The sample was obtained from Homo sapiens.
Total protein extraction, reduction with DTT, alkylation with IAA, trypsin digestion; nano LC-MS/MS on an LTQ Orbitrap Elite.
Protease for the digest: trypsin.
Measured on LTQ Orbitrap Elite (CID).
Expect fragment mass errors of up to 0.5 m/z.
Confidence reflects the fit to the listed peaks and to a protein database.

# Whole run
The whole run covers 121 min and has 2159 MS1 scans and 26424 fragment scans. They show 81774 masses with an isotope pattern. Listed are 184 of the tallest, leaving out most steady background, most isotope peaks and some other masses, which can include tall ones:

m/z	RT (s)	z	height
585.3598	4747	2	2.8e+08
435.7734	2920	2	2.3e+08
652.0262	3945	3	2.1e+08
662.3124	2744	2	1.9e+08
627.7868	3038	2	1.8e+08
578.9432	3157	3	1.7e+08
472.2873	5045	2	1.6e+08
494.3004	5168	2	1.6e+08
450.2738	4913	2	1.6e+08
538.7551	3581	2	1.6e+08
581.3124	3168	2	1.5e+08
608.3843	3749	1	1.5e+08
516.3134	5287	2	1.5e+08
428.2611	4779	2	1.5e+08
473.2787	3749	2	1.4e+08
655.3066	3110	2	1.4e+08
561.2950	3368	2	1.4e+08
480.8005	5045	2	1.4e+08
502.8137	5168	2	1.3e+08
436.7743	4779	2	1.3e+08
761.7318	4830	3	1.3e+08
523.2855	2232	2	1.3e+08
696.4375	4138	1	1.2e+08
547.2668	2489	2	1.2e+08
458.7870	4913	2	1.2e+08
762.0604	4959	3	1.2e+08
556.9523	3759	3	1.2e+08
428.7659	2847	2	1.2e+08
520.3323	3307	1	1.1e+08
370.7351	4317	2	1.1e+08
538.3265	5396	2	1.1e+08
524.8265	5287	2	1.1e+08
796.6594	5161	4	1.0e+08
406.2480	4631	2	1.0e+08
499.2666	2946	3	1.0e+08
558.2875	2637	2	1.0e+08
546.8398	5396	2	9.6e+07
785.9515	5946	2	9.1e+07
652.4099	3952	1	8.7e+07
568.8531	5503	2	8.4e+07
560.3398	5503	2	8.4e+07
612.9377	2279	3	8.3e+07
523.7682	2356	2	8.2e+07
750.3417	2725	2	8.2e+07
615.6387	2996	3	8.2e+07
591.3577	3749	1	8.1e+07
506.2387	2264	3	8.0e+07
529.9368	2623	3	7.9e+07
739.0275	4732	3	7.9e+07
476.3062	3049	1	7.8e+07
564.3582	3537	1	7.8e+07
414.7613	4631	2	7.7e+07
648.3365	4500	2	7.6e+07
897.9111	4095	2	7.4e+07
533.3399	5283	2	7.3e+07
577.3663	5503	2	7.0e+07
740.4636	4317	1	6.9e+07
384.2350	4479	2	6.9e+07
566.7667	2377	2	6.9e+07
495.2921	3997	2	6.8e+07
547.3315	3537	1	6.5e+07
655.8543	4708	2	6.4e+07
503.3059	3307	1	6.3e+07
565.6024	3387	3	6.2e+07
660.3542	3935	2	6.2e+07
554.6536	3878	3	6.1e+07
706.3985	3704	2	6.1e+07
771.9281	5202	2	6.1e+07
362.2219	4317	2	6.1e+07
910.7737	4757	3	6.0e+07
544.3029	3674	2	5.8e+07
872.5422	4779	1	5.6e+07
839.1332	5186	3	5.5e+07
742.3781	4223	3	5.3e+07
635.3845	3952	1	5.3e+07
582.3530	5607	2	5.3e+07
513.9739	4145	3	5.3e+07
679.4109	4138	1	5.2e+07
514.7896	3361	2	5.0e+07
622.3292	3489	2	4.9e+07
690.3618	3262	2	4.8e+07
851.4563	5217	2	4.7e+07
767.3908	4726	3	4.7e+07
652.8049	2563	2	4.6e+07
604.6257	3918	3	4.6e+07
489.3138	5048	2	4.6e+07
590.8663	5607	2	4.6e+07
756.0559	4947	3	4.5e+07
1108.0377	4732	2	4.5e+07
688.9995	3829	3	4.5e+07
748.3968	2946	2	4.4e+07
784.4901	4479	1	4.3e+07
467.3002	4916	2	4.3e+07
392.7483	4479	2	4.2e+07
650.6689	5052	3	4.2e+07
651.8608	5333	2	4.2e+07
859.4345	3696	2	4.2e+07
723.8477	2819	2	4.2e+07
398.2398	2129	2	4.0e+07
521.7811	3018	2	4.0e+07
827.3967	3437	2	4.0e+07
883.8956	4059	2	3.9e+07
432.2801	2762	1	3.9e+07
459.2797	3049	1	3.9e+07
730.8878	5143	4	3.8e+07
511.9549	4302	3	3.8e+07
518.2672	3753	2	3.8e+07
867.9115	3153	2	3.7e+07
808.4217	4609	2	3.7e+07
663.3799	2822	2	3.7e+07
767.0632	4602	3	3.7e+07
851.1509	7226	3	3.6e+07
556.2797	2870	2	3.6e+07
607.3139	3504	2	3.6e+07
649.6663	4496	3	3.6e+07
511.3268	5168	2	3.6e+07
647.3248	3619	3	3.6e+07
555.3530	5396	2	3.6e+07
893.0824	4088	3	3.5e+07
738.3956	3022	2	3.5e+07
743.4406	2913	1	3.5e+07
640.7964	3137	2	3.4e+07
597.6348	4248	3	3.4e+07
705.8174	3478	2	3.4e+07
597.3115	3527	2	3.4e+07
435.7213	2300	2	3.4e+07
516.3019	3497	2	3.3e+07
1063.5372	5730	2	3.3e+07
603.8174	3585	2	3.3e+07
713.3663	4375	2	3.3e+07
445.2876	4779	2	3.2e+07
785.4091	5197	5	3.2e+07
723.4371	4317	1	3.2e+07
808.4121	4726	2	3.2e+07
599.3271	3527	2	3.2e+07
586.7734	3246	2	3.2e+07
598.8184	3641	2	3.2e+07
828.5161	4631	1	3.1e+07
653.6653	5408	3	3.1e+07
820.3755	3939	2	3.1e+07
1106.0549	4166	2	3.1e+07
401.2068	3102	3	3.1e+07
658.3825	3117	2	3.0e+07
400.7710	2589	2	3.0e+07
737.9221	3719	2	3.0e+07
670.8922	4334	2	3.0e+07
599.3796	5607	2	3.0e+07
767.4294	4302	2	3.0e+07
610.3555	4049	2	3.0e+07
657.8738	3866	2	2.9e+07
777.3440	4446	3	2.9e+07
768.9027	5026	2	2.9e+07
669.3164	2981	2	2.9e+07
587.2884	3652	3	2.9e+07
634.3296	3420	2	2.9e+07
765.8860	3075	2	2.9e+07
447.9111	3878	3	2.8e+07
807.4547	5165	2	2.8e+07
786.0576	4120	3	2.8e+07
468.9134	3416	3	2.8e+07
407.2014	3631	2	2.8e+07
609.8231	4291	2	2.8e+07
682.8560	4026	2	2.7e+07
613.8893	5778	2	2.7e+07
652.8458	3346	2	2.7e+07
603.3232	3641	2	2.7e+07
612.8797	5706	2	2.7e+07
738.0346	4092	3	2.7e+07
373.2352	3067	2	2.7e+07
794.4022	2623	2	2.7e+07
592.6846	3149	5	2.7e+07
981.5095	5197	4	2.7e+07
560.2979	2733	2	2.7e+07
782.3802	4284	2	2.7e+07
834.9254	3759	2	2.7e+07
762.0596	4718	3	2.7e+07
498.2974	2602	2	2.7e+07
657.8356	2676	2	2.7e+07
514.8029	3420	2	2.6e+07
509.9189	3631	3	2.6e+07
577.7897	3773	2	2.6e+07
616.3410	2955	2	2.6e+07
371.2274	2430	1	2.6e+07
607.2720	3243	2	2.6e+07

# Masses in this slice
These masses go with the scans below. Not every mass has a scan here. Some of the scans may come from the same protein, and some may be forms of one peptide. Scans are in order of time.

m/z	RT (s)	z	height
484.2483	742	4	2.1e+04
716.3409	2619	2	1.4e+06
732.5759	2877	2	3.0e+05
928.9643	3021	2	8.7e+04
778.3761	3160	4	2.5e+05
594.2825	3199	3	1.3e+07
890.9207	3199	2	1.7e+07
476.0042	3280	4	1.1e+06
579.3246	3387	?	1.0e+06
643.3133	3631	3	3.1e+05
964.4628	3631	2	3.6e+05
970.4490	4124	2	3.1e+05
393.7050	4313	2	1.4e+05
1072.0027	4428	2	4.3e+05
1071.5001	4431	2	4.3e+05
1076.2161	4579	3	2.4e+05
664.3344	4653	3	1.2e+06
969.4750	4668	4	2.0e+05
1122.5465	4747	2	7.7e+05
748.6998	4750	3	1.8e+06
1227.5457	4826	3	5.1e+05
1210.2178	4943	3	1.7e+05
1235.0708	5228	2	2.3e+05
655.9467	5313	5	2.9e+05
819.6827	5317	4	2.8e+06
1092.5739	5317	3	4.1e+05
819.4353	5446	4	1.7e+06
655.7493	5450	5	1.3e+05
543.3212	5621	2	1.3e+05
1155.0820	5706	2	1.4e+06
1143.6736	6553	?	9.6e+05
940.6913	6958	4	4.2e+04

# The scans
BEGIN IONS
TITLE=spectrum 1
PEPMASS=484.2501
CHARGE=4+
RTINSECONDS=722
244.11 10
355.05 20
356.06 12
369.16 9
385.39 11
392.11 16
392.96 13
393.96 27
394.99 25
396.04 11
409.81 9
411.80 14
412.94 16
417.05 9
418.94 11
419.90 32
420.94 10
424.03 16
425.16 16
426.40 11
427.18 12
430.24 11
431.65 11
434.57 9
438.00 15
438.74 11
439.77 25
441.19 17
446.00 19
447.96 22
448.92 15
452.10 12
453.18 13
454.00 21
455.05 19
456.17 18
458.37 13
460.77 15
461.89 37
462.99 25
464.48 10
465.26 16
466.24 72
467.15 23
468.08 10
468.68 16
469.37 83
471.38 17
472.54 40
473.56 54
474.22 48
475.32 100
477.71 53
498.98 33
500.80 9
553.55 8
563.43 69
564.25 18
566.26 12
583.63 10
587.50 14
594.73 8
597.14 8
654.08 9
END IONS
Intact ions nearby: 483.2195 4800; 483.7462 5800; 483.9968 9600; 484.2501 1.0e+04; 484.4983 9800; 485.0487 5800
Peak labels:
b5: 469.37
b6: 566.26
b15(2+): 654.08
Best match: NPVGTPTQAAGTGGPAAPGGAGK
Confidence in the match: 90%

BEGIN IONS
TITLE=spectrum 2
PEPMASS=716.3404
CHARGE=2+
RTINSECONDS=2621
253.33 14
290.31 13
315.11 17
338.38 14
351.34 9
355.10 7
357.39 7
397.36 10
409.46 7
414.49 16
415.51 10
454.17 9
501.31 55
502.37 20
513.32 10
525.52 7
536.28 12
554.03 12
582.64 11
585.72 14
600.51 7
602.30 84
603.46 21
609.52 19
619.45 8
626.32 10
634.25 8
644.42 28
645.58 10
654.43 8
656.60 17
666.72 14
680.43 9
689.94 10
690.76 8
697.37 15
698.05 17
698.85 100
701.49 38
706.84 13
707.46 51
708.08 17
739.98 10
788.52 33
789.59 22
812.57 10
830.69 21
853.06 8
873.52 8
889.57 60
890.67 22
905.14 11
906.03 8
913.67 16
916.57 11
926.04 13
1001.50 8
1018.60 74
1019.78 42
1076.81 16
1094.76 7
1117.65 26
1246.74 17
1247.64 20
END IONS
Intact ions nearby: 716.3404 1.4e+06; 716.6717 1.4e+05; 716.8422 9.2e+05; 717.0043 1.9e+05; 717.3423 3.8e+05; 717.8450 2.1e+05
Peak labels:
b3: 315.11
y2: 338.38
b4-NH3: 397.36
y3: 501.31
y3 M+1: 502.37
b5-H2O: 525.52
y4: 602.30
y4 M+1: 603.46
b6-H2O: 626.32
b6: 644.42
b6 M+1: 645.58
y5: 701.49
precursor-H2O(2+): 707.46
y6: 788.52
y6 M+1: 789.59
b8-H2O: 812.57
y7: 889.57
y7 M+1: 890.67
y8: 1018.60
y8 M+1: 1019.78
b10: 1094.76
y9: 1117.65
y10: 1246.74
Best match: GQEVETSVTYYR
Confidence in the match: 99%

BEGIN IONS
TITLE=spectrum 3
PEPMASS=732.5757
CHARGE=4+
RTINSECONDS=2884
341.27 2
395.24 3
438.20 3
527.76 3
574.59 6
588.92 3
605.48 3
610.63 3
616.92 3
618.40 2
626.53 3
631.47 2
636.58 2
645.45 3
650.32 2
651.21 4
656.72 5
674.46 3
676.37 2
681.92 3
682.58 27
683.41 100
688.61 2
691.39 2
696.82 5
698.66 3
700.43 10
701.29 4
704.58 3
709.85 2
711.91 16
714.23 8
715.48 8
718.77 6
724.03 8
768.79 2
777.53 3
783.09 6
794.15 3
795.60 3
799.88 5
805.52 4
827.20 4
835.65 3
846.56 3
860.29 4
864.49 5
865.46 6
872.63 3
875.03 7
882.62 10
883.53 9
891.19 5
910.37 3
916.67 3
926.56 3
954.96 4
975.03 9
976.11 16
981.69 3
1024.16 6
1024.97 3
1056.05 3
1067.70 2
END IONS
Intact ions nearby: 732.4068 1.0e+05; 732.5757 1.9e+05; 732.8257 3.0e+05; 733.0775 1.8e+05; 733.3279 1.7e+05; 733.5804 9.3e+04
Peak labels:
b13(2+): 682.58
y20(3+): 711.91
b8 or y16-NH3(2+): 882.62
y18(2+): 975.03
Best match: EQSHAEISPPAESGQAVEECKEEGEEK
Confidence in the match: 90%

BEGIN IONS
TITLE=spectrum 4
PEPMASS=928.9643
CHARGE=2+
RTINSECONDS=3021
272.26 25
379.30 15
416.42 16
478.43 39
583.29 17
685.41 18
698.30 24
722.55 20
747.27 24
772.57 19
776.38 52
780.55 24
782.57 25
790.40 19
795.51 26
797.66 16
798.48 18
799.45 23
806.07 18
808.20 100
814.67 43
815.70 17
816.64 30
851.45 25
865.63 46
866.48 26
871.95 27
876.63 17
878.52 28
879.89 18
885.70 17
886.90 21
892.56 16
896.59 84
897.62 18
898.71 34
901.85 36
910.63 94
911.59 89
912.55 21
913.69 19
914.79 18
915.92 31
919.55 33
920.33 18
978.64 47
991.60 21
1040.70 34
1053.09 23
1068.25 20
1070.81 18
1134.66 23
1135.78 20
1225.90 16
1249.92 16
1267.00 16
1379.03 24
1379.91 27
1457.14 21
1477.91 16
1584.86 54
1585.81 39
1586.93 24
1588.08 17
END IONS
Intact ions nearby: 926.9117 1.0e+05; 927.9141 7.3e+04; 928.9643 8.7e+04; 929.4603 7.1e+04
Peak labels:
b3: 379.30
b4: 478.43
b6: 722.55
b15(2+): 806.07
y15(2+): 808.20
y8: 865.63
y8 M+1: 866.48
y16(2+): 871.95
b8: 878.52
precursor-H2O(2+): 919.55
y9: 978.64
b9: 991.60
y11: 1134.66
y11 M+1: 1135.78
b11: 1225.90
y12: 1249.92
y14: 1477.91
Best match: LQHVEDGVLSM[Oxidation]QVASAR via the M+1 peak
Confidence in the match: 90%

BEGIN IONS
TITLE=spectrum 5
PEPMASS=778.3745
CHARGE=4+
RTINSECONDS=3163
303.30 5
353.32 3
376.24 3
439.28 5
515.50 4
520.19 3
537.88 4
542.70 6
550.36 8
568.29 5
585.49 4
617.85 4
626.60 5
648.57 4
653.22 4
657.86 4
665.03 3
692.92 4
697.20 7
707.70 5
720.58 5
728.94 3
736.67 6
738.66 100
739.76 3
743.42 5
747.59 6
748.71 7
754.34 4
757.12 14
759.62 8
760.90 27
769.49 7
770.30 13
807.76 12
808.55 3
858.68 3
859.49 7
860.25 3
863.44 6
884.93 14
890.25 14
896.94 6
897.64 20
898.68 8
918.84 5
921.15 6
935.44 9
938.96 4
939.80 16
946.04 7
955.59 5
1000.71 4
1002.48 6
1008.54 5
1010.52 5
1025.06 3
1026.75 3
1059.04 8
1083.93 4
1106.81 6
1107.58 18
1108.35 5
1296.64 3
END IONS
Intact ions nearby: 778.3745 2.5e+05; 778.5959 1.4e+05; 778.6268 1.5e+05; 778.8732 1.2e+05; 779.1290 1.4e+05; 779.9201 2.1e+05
Peak labels:
y20(3+): 738.66
b7: 769.49
y15(2+): 807.76
b8: 897.64
b8 M+1: 898.68
y18(2+): 1010.52
y19(2+): 1059.04
y20(2+): 1107.58
Best match: IRGPEESQPPQ[Deamidated]LYAADEEEAPGTRDPTR
Confidence in the match: 80%
Also possible: anything else - 20%

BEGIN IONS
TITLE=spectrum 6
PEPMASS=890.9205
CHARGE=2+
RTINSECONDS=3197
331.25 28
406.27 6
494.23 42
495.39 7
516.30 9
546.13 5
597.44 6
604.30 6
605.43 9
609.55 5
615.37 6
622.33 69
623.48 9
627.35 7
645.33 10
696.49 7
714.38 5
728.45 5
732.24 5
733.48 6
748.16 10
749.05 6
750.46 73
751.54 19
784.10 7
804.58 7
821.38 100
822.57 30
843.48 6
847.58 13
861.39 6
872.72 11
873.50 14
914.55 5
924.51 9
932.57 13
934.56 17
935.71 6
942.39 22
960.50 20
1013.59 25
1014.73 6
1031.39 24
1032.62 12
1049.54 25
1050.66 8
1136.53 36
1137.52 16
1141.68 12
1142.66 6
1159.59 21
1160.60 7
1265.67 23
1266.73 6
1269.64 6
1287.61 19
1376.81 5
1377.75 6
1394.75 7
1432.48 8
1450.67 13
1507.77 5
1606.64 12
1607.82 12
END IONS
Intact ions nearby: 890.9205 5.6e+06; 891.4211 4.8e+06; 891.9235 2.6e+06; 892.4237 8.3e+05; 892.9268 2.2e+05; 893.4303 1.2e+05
Peak labels:
y3: 331.25
y4: 494.23
y4 M+1: 495.39
b5: 516.30
y5-H2O: 604.30
y5-NH3: 605.43
y5: 622.33
y5 M+1: 623.48
b6-H2O: 627.35
b6: 645.33
b7-H2O: 714.38
b7: 732.24
y6-NH3: 733.48
y6: 750.46
y6 M+1: 751.54
y14(2+): 784.10
y7-NH3: 804.58
y7: 821.38
y7 M+1: 822.57
y8: 934.56
y8 M+1: 935.71
b9-H2O: 942.39
b9: 960.50
b10-H2O: 1013.59
b10-H2O M+1: 1014.73
b10: 1031.39
y9: 1049.54
y9 M+1: 1050.66
y10: 1136.53
y10 M+1: 1137.52
b11-H2O: 1141.68
b11: 1159.59
b11 M+1: 1160.60
y11: 1265.67
y11 M+1: 1266.73
b12-H2O: 1269.64
b12: 1287.61
y12-H2O: 1376.81
y12-NH3: 1377.75
y12: 1394.75
b13: 1450.67
b14: 1507.77
b15: 1606.64
b15 M+1: 1607.82
Best match: VDATEESDLAQQYGVR
Confidence in the match: 99%

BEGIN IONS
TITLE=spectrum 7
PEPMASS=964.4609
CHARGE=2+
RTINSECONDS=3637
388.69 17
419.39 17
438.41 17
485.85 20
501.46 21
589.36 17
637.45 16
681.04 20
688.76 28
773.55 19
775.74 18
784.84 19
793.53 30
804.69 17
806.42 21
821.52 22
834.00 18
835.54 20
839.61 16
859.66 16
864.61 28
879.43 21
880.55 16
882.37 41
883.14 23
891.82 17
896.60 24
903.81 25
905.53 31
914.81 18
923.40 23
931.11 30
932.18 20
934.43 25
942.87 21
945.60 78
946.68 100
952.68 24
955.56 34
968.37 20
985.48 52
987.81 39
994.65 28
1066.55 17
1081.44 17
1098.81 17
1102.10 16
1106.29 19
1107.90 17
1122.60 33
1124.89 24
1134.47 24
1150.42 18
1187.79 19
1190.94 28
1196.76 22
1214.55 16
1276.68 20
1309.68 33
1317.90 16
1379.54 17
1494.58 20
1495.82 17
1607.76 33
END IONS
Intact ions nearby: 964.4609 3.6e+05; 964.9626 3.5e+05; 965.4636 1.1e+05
Peak labels:
b6: 637.45
y7: 806.42
y16(2+): 879.43
b9-H2O: 905.53
b9: 923.40
y8: 934.43
precursor-H2O(2+): 955.56
b11: 1122.60
b13: 1379.54
b14: 1494.58
b15: 1607.76
Best match: AVTLHDQGTAQWADLSSQ
Confidence in the match: 99%

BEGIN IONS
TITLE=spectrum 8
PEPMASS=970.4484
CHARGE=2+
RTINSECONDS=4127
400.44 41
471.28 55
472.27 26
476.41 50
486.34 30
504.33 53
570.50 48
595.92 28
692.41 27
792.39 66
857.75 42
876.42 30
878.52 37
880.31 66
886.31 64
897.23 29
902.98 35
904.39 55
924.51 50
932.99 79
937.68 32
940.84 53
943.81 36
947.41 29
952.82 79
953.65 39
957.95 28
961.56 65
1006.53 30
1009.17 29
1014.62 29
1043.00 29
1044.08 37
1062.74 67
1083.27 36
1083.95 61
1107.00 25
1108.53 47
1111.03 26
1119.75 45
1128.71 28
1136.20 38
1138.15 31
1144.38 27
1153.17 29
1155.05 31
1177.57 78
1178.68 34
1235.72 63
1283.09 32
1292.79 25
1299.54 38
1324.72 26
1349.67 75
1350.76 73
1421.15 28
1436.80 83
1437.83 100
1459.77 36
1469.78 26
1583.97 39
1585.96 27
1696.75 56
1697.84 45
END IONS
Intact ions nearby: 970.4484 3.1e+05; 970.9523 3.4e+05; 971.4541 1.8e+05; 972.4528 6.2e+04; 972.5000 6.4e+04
Peak labels:
y4: 400.44
y5: 471.28
b5-H2O: 486.34
b5: 504.33
y6: 570.50
y15(2+): 792.39
b9: 878.52
y10: 1062.74
b11: 1108.53
y11: 1177.57
y11 M+1: 1178.68
y12: 1292.79
y13: 1349.67
y13 M+1: 1350.76
y14: 1436.80
b14: 1469.78
y15: 1583.97
b17: 1696.75
b17 M+1: 1697.84
Best match: AVGEFSGDDTEDFVAGVPK
Confidence in the match: 99%

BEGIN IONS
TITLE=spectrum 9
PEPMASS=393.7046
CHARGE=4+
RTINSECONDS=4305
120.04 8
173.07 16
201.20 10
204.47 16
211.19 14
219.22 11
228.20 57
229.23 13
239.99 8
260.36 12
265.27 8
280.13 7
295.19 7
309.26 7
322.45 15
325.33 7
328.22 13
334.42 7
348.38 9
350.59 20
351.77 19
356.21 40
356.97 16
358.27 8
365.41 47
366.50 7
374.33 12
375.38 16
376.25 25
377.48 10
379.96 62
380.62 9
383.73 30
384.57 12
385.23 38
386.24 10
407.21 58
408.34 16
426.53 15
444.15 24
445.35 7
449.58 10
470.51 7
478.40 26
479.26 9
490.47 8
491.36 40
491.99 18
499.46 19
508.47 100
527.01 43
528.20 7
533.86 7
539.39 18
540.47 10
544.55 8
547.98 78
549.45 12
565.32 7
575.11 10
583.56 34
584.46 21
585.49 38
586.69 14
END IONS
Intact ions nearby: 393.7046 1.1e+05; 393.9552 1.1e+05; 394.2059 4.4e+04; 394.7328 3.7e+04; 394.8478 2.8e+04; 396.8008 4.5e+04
Peak labels:
b4(2+): 228.20
y2: 260.36
b3: 356.21
y3: 375.38
y4: 478.40
y4 M+1: 479.26
b10(2+): 491.36
b11(2+): 547.98
Best match: QRAVTGSGSHLCDLK
Confidence in the match: 90%

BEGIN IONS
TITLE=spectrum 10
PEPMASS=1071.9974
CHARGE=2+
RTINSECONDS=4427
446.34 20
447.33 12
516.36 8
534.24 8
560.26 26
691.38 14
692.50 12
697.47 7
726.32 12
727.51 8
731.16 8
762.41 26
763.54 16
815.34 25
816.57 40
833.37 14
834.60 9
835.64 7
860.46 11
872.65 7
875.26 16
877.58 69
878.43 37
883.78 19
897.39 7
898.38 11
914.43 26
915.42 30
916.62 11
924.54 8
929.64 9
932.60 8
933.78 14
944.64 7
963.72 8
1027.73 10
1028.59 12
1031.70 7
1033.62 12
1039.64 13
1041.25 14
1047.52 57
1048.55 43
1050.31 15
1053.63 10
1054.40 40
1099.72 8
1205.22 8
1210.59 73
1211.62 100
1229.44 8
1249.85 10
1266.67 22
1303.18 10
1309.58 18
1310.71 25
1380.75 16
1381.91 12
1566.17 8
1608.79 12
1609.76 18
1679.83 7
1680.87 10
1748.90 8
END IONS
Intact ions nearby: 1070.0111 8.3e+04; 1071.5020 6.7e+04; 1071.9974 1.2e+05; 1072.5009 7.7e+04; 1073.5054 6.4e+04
Peak labels:
y4: 446.34
b5-H2O: 516.36
b5: 534.24
y5: 560.26
y6: 691.38
y7: 762.41
y7 M+1: 763.54
y8-NH3: 860.46
y8: 877.58
y8 M+1: 878.43
b9-H2O: 915.42
y10: 1047.52
y10 M+1: 1048.55
y11: 1210.59
b12: 1266.67
y12: 1309.58
y13: 1380.75
y13 M+1: 1381.91
y15: 1609.76
b16-H2O: 1679.83
b16-NH3: 1680.87
y17-NH3: 1748.90
Best match: ETFGVNN[Deamidated]AVYGIDAMNPSSR
Confidence in the match: 40%
Also possible: ETFGVN[Deamidated]NAVYGIDAMNPSSR - 20%; ETFGVNNAVYGIDAMNPSSR via the M+1 peak - 20%; anything else - 20%

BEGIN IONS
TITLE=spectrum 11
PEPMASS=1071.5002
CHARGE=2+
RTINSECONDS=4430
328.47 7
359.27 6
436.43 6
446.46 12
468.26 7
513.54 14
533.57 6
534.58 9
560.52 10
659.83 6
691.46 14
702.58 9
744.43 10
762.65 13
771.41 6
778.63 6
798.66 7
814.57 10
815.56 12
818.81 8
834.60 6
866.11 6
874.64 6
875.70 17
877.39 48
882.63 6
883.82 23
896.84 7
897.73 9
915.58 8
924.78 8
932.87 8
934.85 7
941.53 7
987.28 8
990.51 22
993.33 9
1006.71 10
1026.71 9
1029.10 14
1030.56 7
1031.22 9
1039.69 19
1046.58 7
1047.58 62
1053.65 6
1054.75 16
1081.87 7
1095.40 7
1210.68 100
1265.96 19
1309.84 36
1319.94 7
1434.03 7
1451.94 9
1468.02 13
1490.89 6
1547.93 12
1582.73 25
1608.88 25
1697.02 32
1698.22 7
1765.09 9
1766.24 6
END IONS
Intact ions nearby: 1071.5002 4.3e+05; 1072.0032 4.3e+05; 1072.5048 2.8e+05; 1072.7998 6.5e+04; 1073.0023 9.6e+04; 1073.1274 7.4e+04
Peak labels:
y4: 446.46
b5: 534.58
y5: 560.52
y6: 691.46
b7-H2O or y7-H2O: 744.43
y7 or b7: 762.65
b8-H2O: 815.56
y8: 877.39
b9-NH3: 915.58
y9: 990.51
y10-NH3: 1030.56
y10: 1047.58
y11: 1210.68
b12: 1265.96
y12: 1309.84
b14-H2O: 1434.03
b14: 1451.94
b15: 1582.73
y15: 1608.88
b16: 1697.02
y17: 1765.09
y17 M+1: 1766.24
Best match: ETFGVNNAVYGIDAMNPSSR
Confidence in the match: 99%

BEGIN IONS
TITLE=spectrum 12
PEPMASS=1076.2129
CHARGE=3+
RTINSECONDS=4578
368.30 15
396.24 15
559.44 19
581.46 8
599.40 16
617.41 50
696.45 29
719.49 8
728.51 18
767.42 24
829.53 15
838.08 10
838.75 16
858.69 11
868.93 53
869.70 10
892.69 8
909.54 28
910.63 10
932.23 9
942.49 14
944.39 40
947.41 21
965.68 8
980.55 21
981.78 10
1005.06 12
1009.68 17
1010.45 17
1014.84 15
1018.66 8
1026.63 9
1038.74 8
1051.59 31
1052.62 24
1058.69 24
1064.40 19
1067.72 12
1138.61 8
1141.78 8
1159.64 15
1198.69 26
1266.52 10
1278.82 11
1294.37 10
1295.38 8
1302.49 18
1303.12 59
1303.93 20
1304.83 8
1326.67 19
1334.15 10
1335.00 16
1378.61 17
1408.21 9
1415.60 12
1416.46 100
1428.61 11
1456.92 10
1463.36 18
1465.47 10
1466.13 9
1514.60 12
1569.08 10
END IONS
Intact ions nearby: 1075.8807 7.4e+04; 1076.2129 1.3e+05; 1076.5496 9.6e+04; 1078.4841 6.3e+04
Peak labels:
a5: 368.30
b5: 396.24
y5: 559.44
y6: 696.45
b8: 719.49
y14(2+): 728.51
y7: 767.42
y9-NH3: 892.69
y9: 909.54
y9 M+1: 910.63
b10 or y26(3+): 944.39
y10: 980.55
y11: 1051.59
y11 M+1: 1052.62
b22(2+): 1159.64
y12: 1198.69
y24-H2O(2+): 1294.37
y24(2+): 1303.12
y13: 1326.67
b26(2+): 1335.00
y26(2+): 1416.46
b28(2+): 1428.61
y27-H2O(2+): 1456.92
y27(2+): 1466.13
y28(2+): 1514.60
Best match: AGAPVPEPPKEEQQ[Deamidated]QALEQFAAAAAHSTPVR
Confidence in the match: 25%
Also possible: AGAPVPEPPKEEQ[Deamidated]QQALEQFAAAAAHSTPVR - 25%; AGAPVPEPPKEEQQQ[Deamidated]ALEQFAAAAAHSTPVR - 20%; AGAPVPEPPKEEQQQALEQFAAAAAHSTPVR via the M+1 peak - 15%

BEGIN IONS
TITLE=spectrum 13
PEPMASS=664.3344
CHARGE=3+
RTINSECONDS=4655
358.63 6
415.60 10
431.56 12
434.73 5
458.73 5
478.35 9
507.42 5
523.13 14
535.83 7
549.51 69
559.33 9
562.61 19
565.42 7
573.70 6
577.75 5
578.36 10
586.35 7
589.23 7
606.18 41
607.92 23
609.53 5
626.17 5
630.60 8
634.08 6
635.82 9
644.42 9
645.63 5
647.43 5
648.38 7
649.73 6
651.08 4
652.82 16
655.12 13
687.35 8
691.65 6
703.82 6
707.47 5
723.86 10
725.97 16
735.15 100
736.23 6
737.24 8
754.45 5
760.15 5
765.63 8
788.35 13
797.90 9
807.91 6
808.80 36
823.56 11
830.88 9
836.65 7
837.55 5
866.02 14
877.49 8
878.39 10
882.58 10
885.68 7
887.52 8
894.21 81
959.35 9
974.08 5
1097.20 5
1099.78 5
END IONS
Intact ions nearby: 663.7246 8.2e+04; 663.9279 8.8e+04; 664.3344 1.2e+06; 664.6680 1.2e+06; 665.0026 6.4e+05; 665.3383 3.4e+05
Peak labels: none
Best match: no peptide assigned

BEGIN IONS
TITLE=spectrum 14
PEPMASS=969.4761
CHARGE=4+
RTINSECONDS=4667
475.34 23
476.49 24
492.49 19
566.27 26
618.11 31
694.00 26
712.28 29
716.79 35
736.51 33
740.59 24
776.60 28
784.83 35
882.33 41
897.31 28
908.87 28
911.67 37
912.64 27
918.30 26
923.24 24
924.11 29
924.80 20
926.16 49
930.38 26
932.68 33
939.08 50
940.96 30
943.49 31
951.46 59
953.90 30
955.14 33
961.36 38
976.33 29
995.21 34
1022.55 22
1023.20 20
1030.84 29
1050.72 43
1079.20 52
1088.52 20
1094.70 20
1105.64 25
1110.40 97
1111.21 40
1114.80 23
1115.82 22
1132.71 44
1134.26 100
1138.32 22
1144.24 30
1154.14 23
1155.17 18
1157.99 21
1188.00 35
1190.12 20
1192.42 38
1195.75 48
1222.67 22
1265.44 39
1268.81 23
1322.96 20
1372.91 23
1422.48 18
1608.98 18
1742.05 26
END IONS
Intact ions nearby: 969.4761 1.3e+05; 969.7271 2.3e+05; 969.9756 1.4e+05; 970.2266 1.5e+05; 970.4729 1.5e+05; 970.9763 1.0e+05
Peak labels:
y4: 475.34
b14(2+): 784.83
b8-NH3: 930.38
b17(2+): 940.96
b19(2+): 1079.20
b10-NH3: 1088.52
b10: 1105.64
y10: 1132.71
b22(2+): 1222.67
b26(2+): 1422.48
Best match: LPLQQHETASQTSFPDVYNEGTQAVTEENIASLQK via the M+1 peak
Confidence in the match: 50%
Also possible: anything else - 50%

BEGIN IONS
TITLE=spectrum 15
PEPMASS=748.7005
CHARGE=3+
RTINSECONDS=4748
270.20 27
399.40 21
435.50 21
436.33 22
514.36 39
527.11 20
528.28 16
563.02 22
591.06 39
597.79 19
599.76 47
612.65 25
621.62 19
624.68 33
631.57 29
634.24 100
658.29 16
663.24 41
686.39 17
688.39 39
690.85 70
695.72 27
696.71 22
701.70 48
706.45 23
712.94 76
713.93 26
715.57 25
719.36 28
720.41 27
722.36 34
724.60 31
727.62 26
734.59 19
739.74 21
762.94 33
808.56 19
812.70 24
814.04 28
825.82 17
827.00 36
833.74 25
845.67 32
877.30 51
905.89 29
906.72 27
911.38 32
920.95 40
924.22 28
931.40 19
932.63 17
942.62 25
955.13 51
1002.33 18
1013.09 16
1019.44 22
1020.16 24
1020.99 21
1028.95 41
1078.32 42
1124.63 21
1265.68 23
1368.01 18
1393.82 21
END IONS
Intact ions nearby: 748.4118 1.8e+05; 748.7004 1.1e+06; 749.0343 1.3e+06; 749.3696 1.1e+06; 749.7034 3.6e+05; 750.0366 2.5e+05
Peak labels:
b12(2+): 527.11
b13(2+): 563.02
b15(2+): 663.24
b16(2+): 706.45
b17(2+): 762.94
b18(2+): 812.70
b19(2+): 877.30
b20-H2O(2+): 911.38
b20(2+): 920.95
b21-H2O(2+): 955.13
b22-H2O(2+): 1019.44
b22(2+): 1028.95
b23(2+): 1078.32
b13: 1124.63
Best match: TGPAATTLPDGAAAESLVESSEVA
Confidence in the match: 90%

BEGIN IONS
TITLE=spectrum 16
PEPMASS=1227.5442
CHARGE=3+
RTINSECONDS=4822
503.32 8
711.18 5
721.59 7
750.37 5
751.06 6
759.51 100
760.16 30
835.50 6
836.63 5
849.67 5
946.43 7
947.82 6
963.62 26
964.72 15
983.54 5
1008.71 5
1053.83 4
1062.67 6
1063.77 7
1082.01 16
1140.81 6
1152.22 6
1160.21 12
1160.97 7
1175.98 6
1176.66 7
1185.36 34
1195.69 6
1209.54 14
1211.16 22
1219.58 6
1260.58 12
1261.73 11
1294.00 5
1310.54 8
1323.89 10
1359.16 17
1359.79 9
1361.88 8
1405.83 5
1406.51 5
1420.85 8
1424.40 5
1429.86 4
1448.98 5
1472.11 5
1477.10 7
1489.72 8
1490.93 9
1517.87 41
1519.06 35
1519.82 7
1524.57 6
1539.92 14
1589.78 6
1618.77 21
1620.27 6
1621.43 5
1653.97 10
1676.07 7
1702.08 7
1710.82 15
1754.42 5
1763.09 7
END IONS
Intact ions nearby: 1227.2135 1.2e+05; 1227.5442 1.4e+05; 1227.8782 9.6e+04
Peak labels:
y4: 503.32
y12(2+): 711.18
y6: 721.59
y13(2+): 759.51
y7: 835.50
y8: 963.62
y8 M+1: 964.72
y9: 1062.67
b18(2+): 1082.01
y20(2+): 1160.21
y10: 1209.54
b10: 1260.58
b10 M+1: 1261.73
y11: 1323.89
b23(2+): 1359.16
b11: 1361.88
y12: 1420.85
b12: 1489.72
y13: 1517.87
y13 M+1: 1519.06
b13: 1618.77
y27(2+): 1620.27
y28(2+): 1702.08
Best match: GGYYYYHNLETQEGGWDEPPNFVQNSMQLSR via the M+1 peak
Confidence in the match: 90%

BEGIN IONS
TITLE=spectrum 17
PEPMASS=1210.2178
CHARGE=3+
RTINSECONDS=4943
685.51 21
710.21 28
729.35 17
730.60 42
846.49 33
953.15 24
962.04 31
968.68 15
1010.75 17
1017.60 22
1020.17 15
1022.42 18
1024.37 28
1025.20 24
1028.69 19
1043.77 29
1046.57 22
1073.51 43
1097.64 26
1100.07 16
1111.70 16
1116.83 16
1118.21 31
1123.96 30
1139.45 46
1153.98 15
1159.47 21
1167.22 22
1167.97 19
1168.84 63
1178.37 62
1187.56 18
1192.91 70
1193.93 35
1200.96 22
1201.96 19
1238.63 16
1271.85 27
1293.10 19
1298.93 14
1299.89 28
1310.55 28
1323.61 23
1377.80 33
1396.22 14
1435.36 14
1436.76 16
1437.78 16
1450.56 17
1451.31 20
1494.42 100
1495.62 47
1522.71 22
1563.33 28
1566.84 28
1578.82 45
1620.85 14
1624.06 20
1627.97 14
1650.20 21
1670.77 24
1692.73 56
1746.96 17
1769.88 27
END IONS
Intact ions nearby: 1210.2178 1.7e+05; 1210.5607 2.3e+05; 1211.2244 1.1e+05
Peak labels:
y7: 729.35
y19(2+): 968.68
b21(2+): 1097.64
y32(3+): 1123.96
b12: 1323.61
b13: 1436.76
b27(2+): 1450.56
y29(2+): 1494.42
y14: 1522.71
b32(2+): 1692.73
Best match: FLN[Deamidated]EHPGGEEVLLEQAGVDASESFEDVGHSSDAR
Confidence in the match: 30%
Also possible: FLNEHPGGEEVLLEQ[Deamidated]AGVDASESFEDVGHSSDAR - 10%; anything else - 60%
Localization is not certain.

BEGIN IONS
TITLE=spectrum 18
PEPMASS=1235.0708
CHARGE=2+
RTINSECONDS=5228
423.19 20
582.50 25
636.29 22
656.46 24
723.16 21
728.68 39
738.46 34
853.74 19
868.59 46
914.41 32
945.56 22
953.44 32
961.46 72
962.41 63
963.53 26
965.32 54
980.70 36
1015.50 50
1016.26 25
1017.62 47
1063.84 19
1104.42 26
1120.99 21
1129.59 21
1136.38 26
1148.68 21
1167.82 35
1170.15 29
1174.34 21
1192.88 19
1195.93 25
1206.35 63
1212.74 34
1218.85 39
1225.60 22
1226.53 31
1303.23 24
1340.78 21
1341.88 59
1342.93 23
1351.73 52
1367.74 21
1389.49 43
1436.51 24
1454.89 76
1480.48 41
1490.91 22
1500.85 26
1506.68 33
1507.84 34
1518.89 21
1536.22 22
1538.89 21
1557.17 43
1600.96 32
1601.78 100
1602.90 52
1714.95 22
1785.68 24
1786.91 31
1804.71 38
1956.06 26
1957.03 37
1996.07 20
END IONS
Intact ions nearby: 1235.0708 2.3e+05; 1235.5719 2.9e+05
Peak labels:
a6: 656.46
b7-NH3: 738.46
b8: 868.59
y8-NH3: 945.56
b9: 1015.50
y19(2+): 1120.99
b11-H2O: 1225.60
y11: 1341.88
y11 M+1: 1342.93
y12: 1454.89
b13-NH3: 1490.91
b13: 1507.84
y13: 1601.78
y13 M+1: 1602.90
y14: 1714.95
y15: 1785.68
y17: 1956.06
y17 M+1: 1957.03
Best match: DNFHGLAIFLDTYPN[Deamidated]DETTER
Confidence in the match: 45%
Also possible: anything else - 55%

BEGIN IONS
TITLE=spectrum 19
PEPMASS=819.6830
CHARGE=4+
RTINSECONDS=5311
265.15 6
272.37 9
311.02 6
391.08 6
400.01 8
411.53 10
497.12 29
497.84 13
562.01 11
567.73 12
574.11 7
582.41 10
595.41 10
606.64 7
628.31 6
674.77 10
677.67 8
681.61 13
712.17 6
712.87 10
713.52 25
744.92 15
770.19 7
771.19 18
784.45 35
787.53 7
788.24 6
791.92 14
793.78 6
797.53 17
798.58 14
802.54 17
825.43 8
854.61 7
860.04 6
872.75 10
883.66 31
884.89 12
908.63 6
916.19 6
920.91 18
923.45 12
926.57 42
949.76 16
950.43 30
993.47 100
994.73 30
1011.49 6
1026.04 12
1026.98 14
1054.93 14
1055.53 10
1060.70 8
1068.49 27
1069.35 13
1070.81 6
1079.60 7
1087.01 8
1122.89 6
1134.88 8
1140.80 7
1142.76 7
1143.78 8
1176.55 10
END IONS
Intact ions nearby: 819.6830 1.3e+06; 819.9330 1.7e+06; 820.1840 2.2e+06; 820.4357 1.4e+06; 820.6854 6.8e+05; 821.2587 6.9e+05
Peak labels:
y2: 272.37
y4: 595.41
b6: 628.31
y18(3+): 674.77
y19(3+) or y12(2+): 712.87
y21(3+): 784.45
y6: 797.53
y23(3+): 860.04
y24(3+): 883.66
b9-H2O: 908.63
b9: 926.57
y8: 993.47
y28(3+): 1026.04
y19(2+) or b21(2+): 1068.49
Best match: LSVEAQAQVTLN[Deamidated]GVSKPEAVLFPVSDWHPR
Confidence in the match: 90%

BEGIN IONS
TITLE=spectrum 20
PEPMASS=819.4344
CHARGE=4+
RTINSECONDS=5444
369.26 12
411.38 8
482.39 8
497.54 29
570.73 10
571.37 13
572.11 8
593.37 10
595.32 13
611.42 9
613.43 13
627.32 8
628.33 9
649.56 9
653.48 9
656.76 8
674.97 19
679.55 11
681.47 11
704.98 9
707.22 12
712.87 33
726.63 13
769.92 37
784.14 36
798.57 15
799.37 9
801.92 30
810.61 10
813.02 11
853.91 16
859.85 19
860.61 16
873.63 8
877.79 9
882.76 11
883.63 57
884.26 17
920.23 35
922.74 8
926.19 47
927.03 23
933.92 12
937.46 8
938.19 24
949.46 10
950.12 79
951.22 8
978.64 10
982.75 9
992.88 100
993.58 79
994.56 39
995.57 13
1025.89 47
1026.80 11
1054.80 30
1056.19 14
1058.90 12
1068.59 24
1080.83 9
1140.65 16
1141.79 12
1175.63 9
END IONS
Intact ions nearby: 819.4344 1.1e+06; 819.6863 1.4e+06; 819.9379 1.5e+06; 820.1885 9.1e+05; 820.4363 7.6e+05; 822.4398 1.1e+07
Against scan 19, this peptide measures about 0.99 Da lighter. Recurring here: that scan's b6, y4, y8, y21(3+), y24(3+) and y28(3+).
Peak labels:
b5-H2O: 482.39
y8(2+): 497.54
y4: 595.32
b6-NH3: 611.42
b6: 628.33
b7-H2O: 681.47
y19(3+) or y12(2+): 712.87
y21(3+): 784.14
y24(3+): 883.63
y25(3+) or b18(2+): 926.19
y17(2+): 982.75
y27(3+): 992.88
y8: 993.58
y8 M+1: 994.56
y28(3+): 1025.89
y9 or b11: 1140.65
Best match: LSVEAQAQVTLNGVSKPEAVLFPVSDWHPR
Confidence in the match: 99%

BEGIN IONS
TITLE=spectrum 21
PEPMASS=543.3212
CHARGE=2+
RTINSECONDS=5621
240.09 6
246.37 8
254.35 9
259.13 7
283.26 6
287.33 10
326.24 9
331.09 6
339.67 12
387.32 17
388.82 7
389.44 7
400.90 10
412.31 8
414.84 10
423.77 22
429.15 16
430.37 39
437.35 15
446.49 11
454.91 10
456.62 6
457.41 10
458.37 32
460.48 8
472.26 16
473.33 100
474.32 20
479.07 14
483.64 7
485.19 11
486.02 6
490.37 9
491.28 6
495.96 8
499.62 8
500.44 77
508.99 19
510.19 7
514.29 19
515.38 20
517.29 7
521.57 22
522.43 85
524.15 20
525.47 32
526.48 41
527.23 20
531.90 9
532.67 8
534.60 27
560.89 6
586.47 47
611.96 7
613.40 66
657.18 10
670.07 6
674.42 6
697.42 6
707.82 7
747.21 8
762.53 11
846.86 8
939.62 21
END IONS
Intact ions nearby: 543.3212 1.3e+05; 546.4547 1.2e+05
Peak labels:
y2: 246.37
b3: 387.32
y4: 473.33
y4 M+1: 474.32
b4: 500.44
precursor-H2O(2+): 534.60
y5: 586.47
b5: 613.40
Best match: [Acetyl]-MGRLLRAAR
Confidence in the match: 85%
Also possible: anything else - 15%

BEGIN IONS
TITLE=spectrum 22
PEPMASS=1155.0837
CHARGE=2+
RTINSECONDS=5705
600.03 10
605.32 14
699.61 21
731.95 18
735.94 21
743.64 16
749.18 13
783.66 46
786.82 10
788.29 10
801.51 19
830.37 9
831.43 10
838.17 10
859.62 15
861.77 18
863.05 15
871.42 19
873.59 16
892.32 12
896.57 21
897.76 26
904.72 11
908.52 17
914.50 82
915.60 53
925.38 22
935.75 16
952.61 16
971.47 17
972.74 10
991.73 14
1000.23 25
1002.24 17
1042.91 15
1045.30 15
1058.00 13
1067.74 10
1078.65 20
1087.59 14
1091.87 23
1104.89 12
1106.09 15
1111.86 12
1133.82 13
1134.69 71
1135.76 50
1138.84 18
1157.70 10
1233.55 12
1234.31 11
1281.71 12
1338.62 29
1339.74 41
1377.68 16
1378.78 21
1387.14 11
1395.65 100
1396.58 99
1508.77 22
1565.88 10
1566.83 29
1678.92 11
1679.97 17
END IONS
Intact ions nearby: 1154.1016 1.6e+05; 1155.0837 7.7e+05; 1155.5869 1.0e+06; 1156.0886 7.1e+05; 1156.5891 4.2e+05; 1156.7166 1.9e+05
Peak labels:
y16(2+): 783.66
b8: 801.51
b9-H2O or y9-H2O: 896.57
y9 or b9: 914.50
b10: 971.47
y22(2+): 1111.86
y11: 1134.69
y11 M+1: 1135.76
y12: 1281.71
y13: 1338.62
b14-H2O: 1377.68
y14: 1395.65
y14 M+1: 1396.58
y15: 1508.77
y16: 1565.88
y17: 1678.92
Best match: SELETALGIGGFGYPAMAAINAR
Confidence in the match: 90%

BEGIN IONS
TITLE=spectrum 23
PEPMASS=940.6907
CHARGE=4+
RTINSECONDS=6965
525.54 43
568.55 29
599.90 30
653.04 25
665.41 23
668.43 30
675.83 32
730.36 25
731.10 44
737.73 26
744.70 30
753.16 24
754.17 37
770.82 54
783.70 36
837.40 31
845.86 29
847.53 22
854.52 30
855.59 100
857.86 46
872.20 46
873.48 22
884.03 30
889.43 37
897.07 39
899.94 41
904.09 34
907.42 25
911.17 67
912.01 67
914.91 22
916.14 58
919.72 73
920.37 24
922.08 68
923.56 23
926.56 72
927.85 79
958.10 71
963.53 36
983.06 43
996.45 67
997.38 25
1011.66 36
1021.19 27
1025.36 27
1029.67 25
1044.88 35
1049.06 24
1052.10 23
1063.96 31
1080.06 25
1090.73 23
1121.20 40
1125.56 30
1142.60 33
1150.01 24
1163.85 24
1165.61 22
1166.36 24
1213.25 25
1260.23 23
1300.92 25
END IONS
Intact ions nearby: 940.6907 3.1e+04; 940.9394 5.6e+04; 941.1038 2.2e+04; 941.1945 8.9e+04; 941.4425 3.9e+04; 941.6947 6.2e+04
Peak labels:
b18(2+) or y8: 1029.67
y17(2+): 1044.88
b20(2+): 1150.01
b23(2+): 1300.92
Best match: GTPPDMPVFTEQMQIQQEQLDSVMDWLTNQPR
Confidence in the match: 60%
Also possible: anything else - 40%

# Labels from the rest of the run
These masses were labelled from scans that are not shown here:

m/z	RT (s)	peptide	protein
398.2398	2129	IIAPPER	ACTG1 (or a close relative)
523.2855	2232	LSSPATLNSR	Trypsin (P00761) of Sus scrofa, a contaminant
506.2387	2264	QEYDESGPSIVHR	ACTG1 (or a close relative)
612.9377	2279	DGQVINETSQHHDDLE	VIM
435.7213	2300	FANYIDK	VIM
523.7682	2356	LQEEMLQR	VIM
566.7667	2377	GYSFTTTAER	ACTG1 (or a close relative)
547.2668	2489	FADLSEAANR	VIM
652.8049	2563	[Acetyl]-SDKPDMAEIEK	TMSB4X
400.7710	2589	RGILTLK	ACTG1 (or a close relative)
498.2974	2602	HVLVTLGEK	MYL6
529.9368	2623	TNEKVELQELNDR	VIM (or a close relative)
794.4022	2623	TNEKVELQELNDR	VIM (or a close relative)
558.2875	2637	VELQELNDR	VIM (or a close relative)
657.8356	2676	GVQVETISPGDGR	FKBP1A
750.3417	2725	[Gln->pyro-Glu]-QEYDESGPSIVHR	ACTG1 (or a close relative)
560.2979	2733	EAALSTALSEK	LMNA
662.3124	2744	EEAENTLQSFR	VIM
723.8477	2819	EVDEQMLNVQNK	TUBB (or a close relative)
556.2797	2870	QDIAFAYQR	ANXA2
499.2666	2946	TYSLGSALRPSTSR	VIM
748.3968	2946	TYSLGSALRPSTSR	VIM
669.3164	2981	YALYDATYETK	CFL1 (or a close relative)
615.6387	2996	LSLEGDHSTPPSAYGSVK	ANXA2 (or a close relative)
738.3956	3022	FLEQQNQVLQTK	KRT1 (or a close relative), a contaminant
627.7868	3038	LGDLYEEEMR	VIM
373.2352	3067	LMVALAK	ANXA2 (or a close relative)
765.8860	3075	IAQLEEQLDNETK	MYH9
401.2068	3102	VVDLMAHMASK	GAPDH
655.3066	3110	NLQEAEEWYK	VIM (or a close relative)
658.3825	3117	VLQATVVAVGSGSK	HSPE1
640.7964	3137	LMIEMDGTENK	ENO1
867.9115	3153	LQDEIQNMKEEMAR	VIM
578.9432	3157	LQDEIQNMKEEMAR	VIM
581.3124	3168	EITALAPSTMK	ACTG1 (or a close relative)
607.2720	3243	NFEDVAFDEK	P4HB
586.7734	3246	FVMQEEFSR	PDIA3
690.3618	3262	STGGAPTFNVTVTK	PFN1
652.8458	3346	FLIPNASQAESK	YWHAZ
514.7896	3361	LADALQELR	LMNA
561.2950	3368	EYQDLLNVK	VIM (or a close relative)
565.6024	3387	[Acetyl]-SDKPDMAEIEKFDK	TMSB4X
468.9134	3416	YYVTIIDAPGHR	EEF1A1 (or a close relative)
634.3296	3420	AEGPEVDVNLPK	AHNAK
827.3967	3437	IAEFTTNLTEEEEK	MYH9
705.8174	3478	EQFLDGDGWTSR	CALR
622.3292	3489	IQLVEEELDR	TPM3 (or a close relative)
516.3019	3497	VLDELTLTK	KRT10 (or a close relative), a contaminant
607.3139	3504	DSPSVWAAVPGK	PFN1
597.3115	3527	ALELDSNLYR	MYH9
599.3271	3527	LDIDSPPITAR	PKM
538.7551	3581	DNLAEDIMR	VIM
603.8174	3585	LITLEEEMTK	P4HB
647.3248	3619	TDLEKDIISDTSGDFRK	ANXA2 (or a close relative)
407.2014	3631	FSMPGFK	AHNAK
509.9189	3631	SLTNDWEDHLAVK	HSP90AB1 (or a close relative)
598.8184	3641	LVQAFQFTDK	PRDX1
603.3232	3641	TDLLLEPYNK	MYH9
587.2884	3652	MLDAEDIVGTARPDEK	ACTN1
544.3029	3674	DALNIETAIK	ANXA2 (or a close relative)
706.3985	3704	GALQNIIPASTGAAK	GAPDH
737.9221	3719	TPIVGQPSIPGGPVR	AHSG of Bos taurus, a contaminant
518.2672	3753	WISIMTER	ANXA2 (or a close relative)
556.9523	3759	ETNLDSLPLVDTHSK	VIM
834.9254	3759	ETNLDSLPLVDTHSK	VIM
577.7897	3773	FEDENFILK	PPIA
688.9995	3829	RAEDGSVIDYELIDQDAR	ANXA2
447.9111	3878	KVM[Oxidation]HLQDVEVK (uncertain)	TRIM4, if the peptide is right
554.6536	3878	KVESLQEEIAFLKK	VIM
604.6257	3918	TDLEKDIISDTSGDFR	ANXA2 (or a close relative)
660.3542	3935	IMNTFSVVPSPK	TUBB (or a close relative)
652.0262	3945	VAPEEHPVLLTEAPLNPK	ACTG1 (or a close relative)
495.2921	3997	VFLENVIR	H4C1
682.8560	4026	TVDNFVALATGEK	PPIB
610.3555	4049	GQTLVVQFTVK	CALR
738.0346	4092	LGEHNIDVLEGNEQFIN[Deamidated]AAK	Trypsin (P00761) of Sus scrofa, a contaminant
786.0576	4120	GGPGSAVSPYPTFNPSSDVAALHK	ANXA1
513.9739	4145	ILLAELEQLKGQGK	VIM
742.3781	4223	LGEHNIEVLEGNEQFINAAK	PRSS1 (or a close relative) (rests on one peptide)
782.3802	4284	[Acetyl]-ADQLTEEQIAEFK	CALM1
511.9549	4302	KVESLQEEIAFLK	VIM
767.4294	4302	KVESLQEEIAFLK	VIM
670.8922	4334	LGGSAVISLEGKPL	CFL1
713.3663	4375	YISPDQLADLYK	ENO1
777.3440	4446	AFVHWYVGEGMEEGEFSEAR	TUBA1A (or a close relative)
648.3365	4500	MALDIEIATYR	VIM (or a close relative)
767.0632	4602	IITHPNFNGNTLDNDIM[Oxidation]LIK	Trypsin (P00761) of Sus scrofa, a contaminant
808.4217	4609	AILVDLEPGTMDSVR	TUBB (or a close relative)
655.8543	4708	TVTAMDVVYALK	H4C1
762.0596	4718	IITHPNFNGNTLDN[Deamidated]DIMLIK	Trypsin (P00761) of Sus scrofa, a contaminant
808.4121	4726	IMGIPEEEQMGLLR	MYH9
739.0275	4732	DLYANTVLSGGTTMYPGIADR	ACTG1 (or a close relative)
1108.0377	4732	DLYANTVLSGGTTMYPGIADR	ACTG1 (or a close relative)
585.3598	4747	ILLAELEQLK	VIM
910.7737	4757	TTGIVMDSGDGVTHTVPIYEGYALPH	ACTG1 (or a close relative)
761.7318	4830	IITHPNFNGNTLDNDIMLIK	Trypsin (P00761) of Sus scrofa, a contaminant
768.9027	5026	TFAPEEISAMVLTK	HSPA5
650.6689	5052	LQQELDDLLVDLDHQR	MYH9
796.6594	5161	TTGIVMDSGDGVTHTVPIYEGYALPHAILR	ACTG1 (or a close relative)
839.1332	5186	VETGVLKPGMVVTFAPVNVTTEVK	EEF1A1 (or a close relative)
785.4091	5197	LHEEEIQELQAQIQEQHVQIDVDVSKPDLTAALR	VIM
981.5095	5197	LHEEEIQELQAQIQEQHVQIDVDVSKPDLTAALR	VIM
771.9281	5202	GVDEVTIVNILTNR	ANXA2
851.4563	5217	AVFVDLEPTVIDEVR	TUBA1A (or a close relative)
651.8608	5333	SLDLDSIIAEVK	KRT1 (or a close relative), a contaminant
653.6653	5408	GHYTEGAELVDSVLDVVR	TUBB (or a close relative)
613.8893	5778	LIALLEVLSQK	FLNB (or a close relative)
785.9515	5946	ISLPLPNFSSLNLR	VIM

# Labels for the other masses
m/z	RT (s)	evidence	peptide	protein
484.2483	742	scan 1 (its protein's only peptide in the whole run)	NPVGTPTQAAGTGGPAAPGGAGK	SOX3 (rests on one peptide)
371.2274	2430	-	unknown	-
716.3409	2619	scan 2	GQEVETSVTYYR	CYB5B
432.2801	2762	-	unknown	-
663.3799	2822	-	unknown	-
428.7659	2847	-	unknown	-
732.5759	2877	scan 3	EQSHAEISPPAESGQAVEECKEEGEEK	AKAP12
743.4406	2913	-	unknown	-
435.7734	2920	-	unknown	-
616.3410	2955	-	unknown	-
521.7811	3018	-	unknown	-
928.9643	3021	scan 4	LQHVEDGVLSM[Oxidation]QVASAR via the M+1 peak	CKAP4
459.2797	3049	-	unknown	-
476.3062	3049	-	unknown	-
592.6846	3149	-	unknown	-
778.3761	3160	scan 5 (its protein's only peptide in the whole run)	IRGPEESQPPQ[Deamidated]LYAADEEEAPGTRDPTR (uncertain)	EXOSC6, if the peptide is right (rests on one peptide)
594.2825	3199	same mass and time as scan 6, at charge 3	VDATEESDLAQQYGVR	P4HB
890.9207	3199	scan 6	VDATEESDLAQQYGVR	P4HB
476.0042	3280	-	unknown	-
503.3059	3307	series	likely an ethoxylated polymer, in a series 44.026 Da apart in neutral mass	-
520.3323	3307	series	likely an ethoxylated polymer, in a series 44.026 Da apart in neutral mass	-
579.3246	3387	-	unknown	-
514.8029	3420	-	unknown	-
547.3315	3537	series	likely an ethoxylated polymer, in a series 44.026 Da apart in neutral mass	-
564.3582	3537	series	likely an ethoxylated polymer, in a series 44.026 Da apart in neutral mass	-
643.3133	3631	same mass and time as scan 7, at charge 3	AVTLHDQGTAQWADLSSQ	UBA1
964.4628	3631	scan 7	AVTLHDQGTAQWADLSSQ	UBA1
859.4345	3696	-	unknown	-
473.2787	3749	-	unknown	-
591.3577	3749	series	likely an ethoxylated polymer, in a series 44.026 Da apart in neutral mass	-
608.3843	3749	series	likely an ethoxylated polymer, in a series 44.026 Da apart in neutral mass	-
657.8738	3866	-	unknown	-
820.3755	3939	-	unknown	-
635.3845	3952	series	likely an ethoxylated polymer, in a series 44.026 Da apart in neutral mass	-
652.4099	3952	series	likely an ethoxylated polymer, in a series 44.026 Da apart in neutral mass	-
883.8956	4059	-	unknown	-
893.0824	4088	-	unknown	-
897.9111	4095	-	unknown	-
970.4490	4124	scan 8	AVGEFSGDDTEDFVAGVPK	ITGA5
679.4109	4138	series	likely an ethoxylated polymer, in a series 44.026 Da apart in neutral mass	-
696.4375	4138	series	likely an ethoxylated polymer, in a series 44.026 Da apart in neutral mass	-
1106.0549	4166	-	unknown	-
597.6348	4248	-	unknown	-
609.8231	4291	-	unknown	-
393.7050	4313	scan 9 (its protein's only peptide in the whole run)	QRAVTGSGSHLCDLK	NUFIP1 (rests on one peptide)
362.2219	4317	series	likely an ethoxylated polymer, in a series 44.026 Da apart in neutral mass	-
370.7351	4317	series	likely an ethoxylated polymer, in a series 44.026 Da apart in neutral mass	-
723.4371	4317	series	likely an ethoxylated polymer, in a series 44.026 Da apart in neutral mass	-
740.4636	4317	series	likely an ethoxylated polymer, in a series 44.026 Da apart in neutral mass	-
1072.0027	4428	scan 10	ETFGVNN[Deamidated]AVYGIDAMNPSSR (only a guess)	EIF3J, if the peptide is right
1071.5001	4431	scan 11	ETFGVNNAVYGIDAMNPSSR	EIF3J
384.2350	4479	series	likely an ethoxylated polymer, in a series 44.026 Da apart in neutral mass	-
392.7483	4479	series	likely an ethoxylated polymer, in a series 44.026 Da apart in neutral mass	-
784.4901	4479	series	likely an ethoxylated polymer, in a series 44.026 Da apart in neutral mass	-
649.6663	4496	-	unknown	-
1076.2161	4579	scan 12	AGAPVPEPPKEEQQ[Deamidated]QALEQFAAAAAHSTPVR (modification uncertain)	EPB41L3
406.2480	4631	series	likely an ethoxylated polymer, in a series 44.026 Da apart in neutral mass	-
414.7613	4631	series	likely an ethoxylated polymer, in a series 44.026 Da apart in neutral mass	-
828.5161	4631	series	likely an ethoxylated polymer, in a series 44.026 Da apart in neutral mass	-
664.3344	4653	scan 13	unknown	-
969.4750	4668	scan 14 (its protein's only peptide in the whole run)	LPLQQHETASQTSFPDVYNEGTQAVTEENIASLQK via the M+1 peak (uncertain)	GOLGB1, if the peptide is right (rests on one peptide)
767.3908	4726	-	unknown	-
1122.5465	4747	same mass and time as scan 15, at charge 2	TGPAATTLPDGAAAESLVESSEVA	P4HB
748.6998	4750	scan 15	TGPAATTLPDGAAAESLVESSEVA	P4HB
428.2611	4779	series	likely an ethoxylated polymer, in a series 44.026 Da apart in neutral mass	-
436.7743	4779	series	likely an ethoxylated polymer, in a series 44.026 Da apart in neutral mass	-
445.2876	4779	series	likely an ethoxylated polymer, in a series 44.026 Da apart in neutral mass	-
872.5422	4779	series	likely an ethoxylated polymer, in a series 44.026 Da apart in neutral mass	-
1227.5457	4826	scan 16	GGYYYYHNLETQEGGWDEPPNFVQNSMQLSR via the M+1 peak	IQGAP1
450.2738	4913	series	likely an ethoxylated polymer, in a series 44.026 Da apart in neutral mass	-
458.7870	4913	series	likely an ethoxylated polymer, in a series 44.026 Da apart in neutral mass	-
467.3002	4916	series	likely an ethoxylated polymer, in a series 44.026 Da apart in neutral mass	-
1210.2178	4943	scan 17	FLN[Deamidated]EHPGGEEVLLEQAGVDASESFEDVGHSSDAR (only a guess)	CYB5B, if the peptide is right
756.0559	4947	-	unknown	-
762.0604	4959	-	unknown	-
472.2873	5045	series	likely an ethoxylated polymer, in a series 44.026 Da apart in neutral mass	-
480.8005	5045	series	likely an ethoxylated polymer, in a series 44.026 Da apart in neutral mass	-
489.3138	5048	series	likely an ethoxylated polymer, in a series 44.026 Da apart in neutral mass	-
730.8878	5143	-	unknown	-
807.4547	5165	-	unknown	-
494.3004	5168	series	likely an ethoxylated polymer, in a series 44.026 Da apart in neutral mass	-
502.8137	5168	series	likely an ethoxylated polymer, in a series 44.026 Da apart in neutral mass	-
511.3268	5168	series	likely an ethoxylated polymer, in a series 44.026 Da apart in neutral mass	-
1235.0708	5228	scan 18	DNFHGLAIFLDTYPN[Deamidated]DETTER (only a guess)	LMAN2, if the peptide is right
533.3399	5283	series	likely an ethoxylated polymer, in a series 44.026 Da apart in neutral mass	-
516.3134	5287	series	likely an ethoxylated polymer, in a series 44.026 Da apart in neutral mass	-
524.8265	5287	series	likely an ethoxylated polymer, in a series 44.026 Da apart in neutral mass	-
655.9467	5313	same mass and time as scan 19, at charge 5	LSVEAQAQVTLN[Deamidated]GVSKPEAVLFPVSDWHPR	ITGA5
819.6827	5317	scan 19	LSVEAQAQVTLN[Deamidated]GVSKPEAVLFPVSDWHPR	ITGA5
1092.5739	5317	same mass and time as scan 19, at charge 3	LSVEAQAQVTLN[Deamidated]GVSKPEAVLFPVSDWHPR	ITGA5
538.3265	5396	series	likely an ethoxylated polymer, in a series 44.026 Da apart in neutral mass	-
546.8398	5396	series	likely an ethoxylated polymer, in a series 44.026 Da apart in neutral mass	-
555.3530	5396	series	likely an ethoxylated polymer, in a series 44.026 Da apart in neutral mass	-
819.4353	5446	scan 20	LSVEAQAQVTLNGVSKPEAVLFPVSDWHPR	ITGA5
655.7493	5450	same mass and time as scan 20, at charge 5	LSVEAQAQVTLNGVSKPEAVLFPVSDWHPR	ITGA5
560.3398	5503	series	likely an ethoxylated polymer, in a series 44.026 Da apart in neutral mass	-
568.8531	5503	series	likely an ethoxylated polymer, in a series 44.026 Da apart in neutral mass	-
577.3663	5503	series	likely an ethoxylated polymer, in a series 44.026 Da apart in neutral mass	-
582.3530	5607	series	likely an ethoxylated polymer, in a series 44.026 Da apart in neutral mass	-
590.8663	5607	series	likely an ethoxylated polymer, in a series 44.026 Da apart in neutral mass	-
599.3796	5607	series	likely an ethoxylated polymer, in a series 44.026 Da apart in neutral mass	-
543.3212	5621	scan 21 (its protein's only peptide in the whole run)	[Acetyl]-MGRLLRAAR	PODXL2 (rests on one peptide)
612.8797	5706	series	likely an ethoxylated polymer, in a series 44.026 Da apart in neutral mass	-
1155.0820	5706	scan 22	SELETALGIGGFGYPAMAAINAR	PDIA6
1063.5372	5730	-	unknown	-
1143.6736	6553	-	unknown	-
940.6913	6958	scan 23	GTPPDMPVFTEQMQIQQEQLDSVMDWLTNQPR (uncertain)	NCLN, if the peptide is right
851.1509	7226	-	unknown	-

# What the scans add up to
- Scans 6 and 15: 2 peptides of Protein disulfide-isomerase (P4HB, P07237). These scans cover residues 82-97 and 133-156 of its 508 residues.
- Scans 8, 19 and 20: 2 peptides of Integrin alpha-5 (ITGA5, P08648). These scans cover residues 277-295 and 784-813 of its 1049 residues.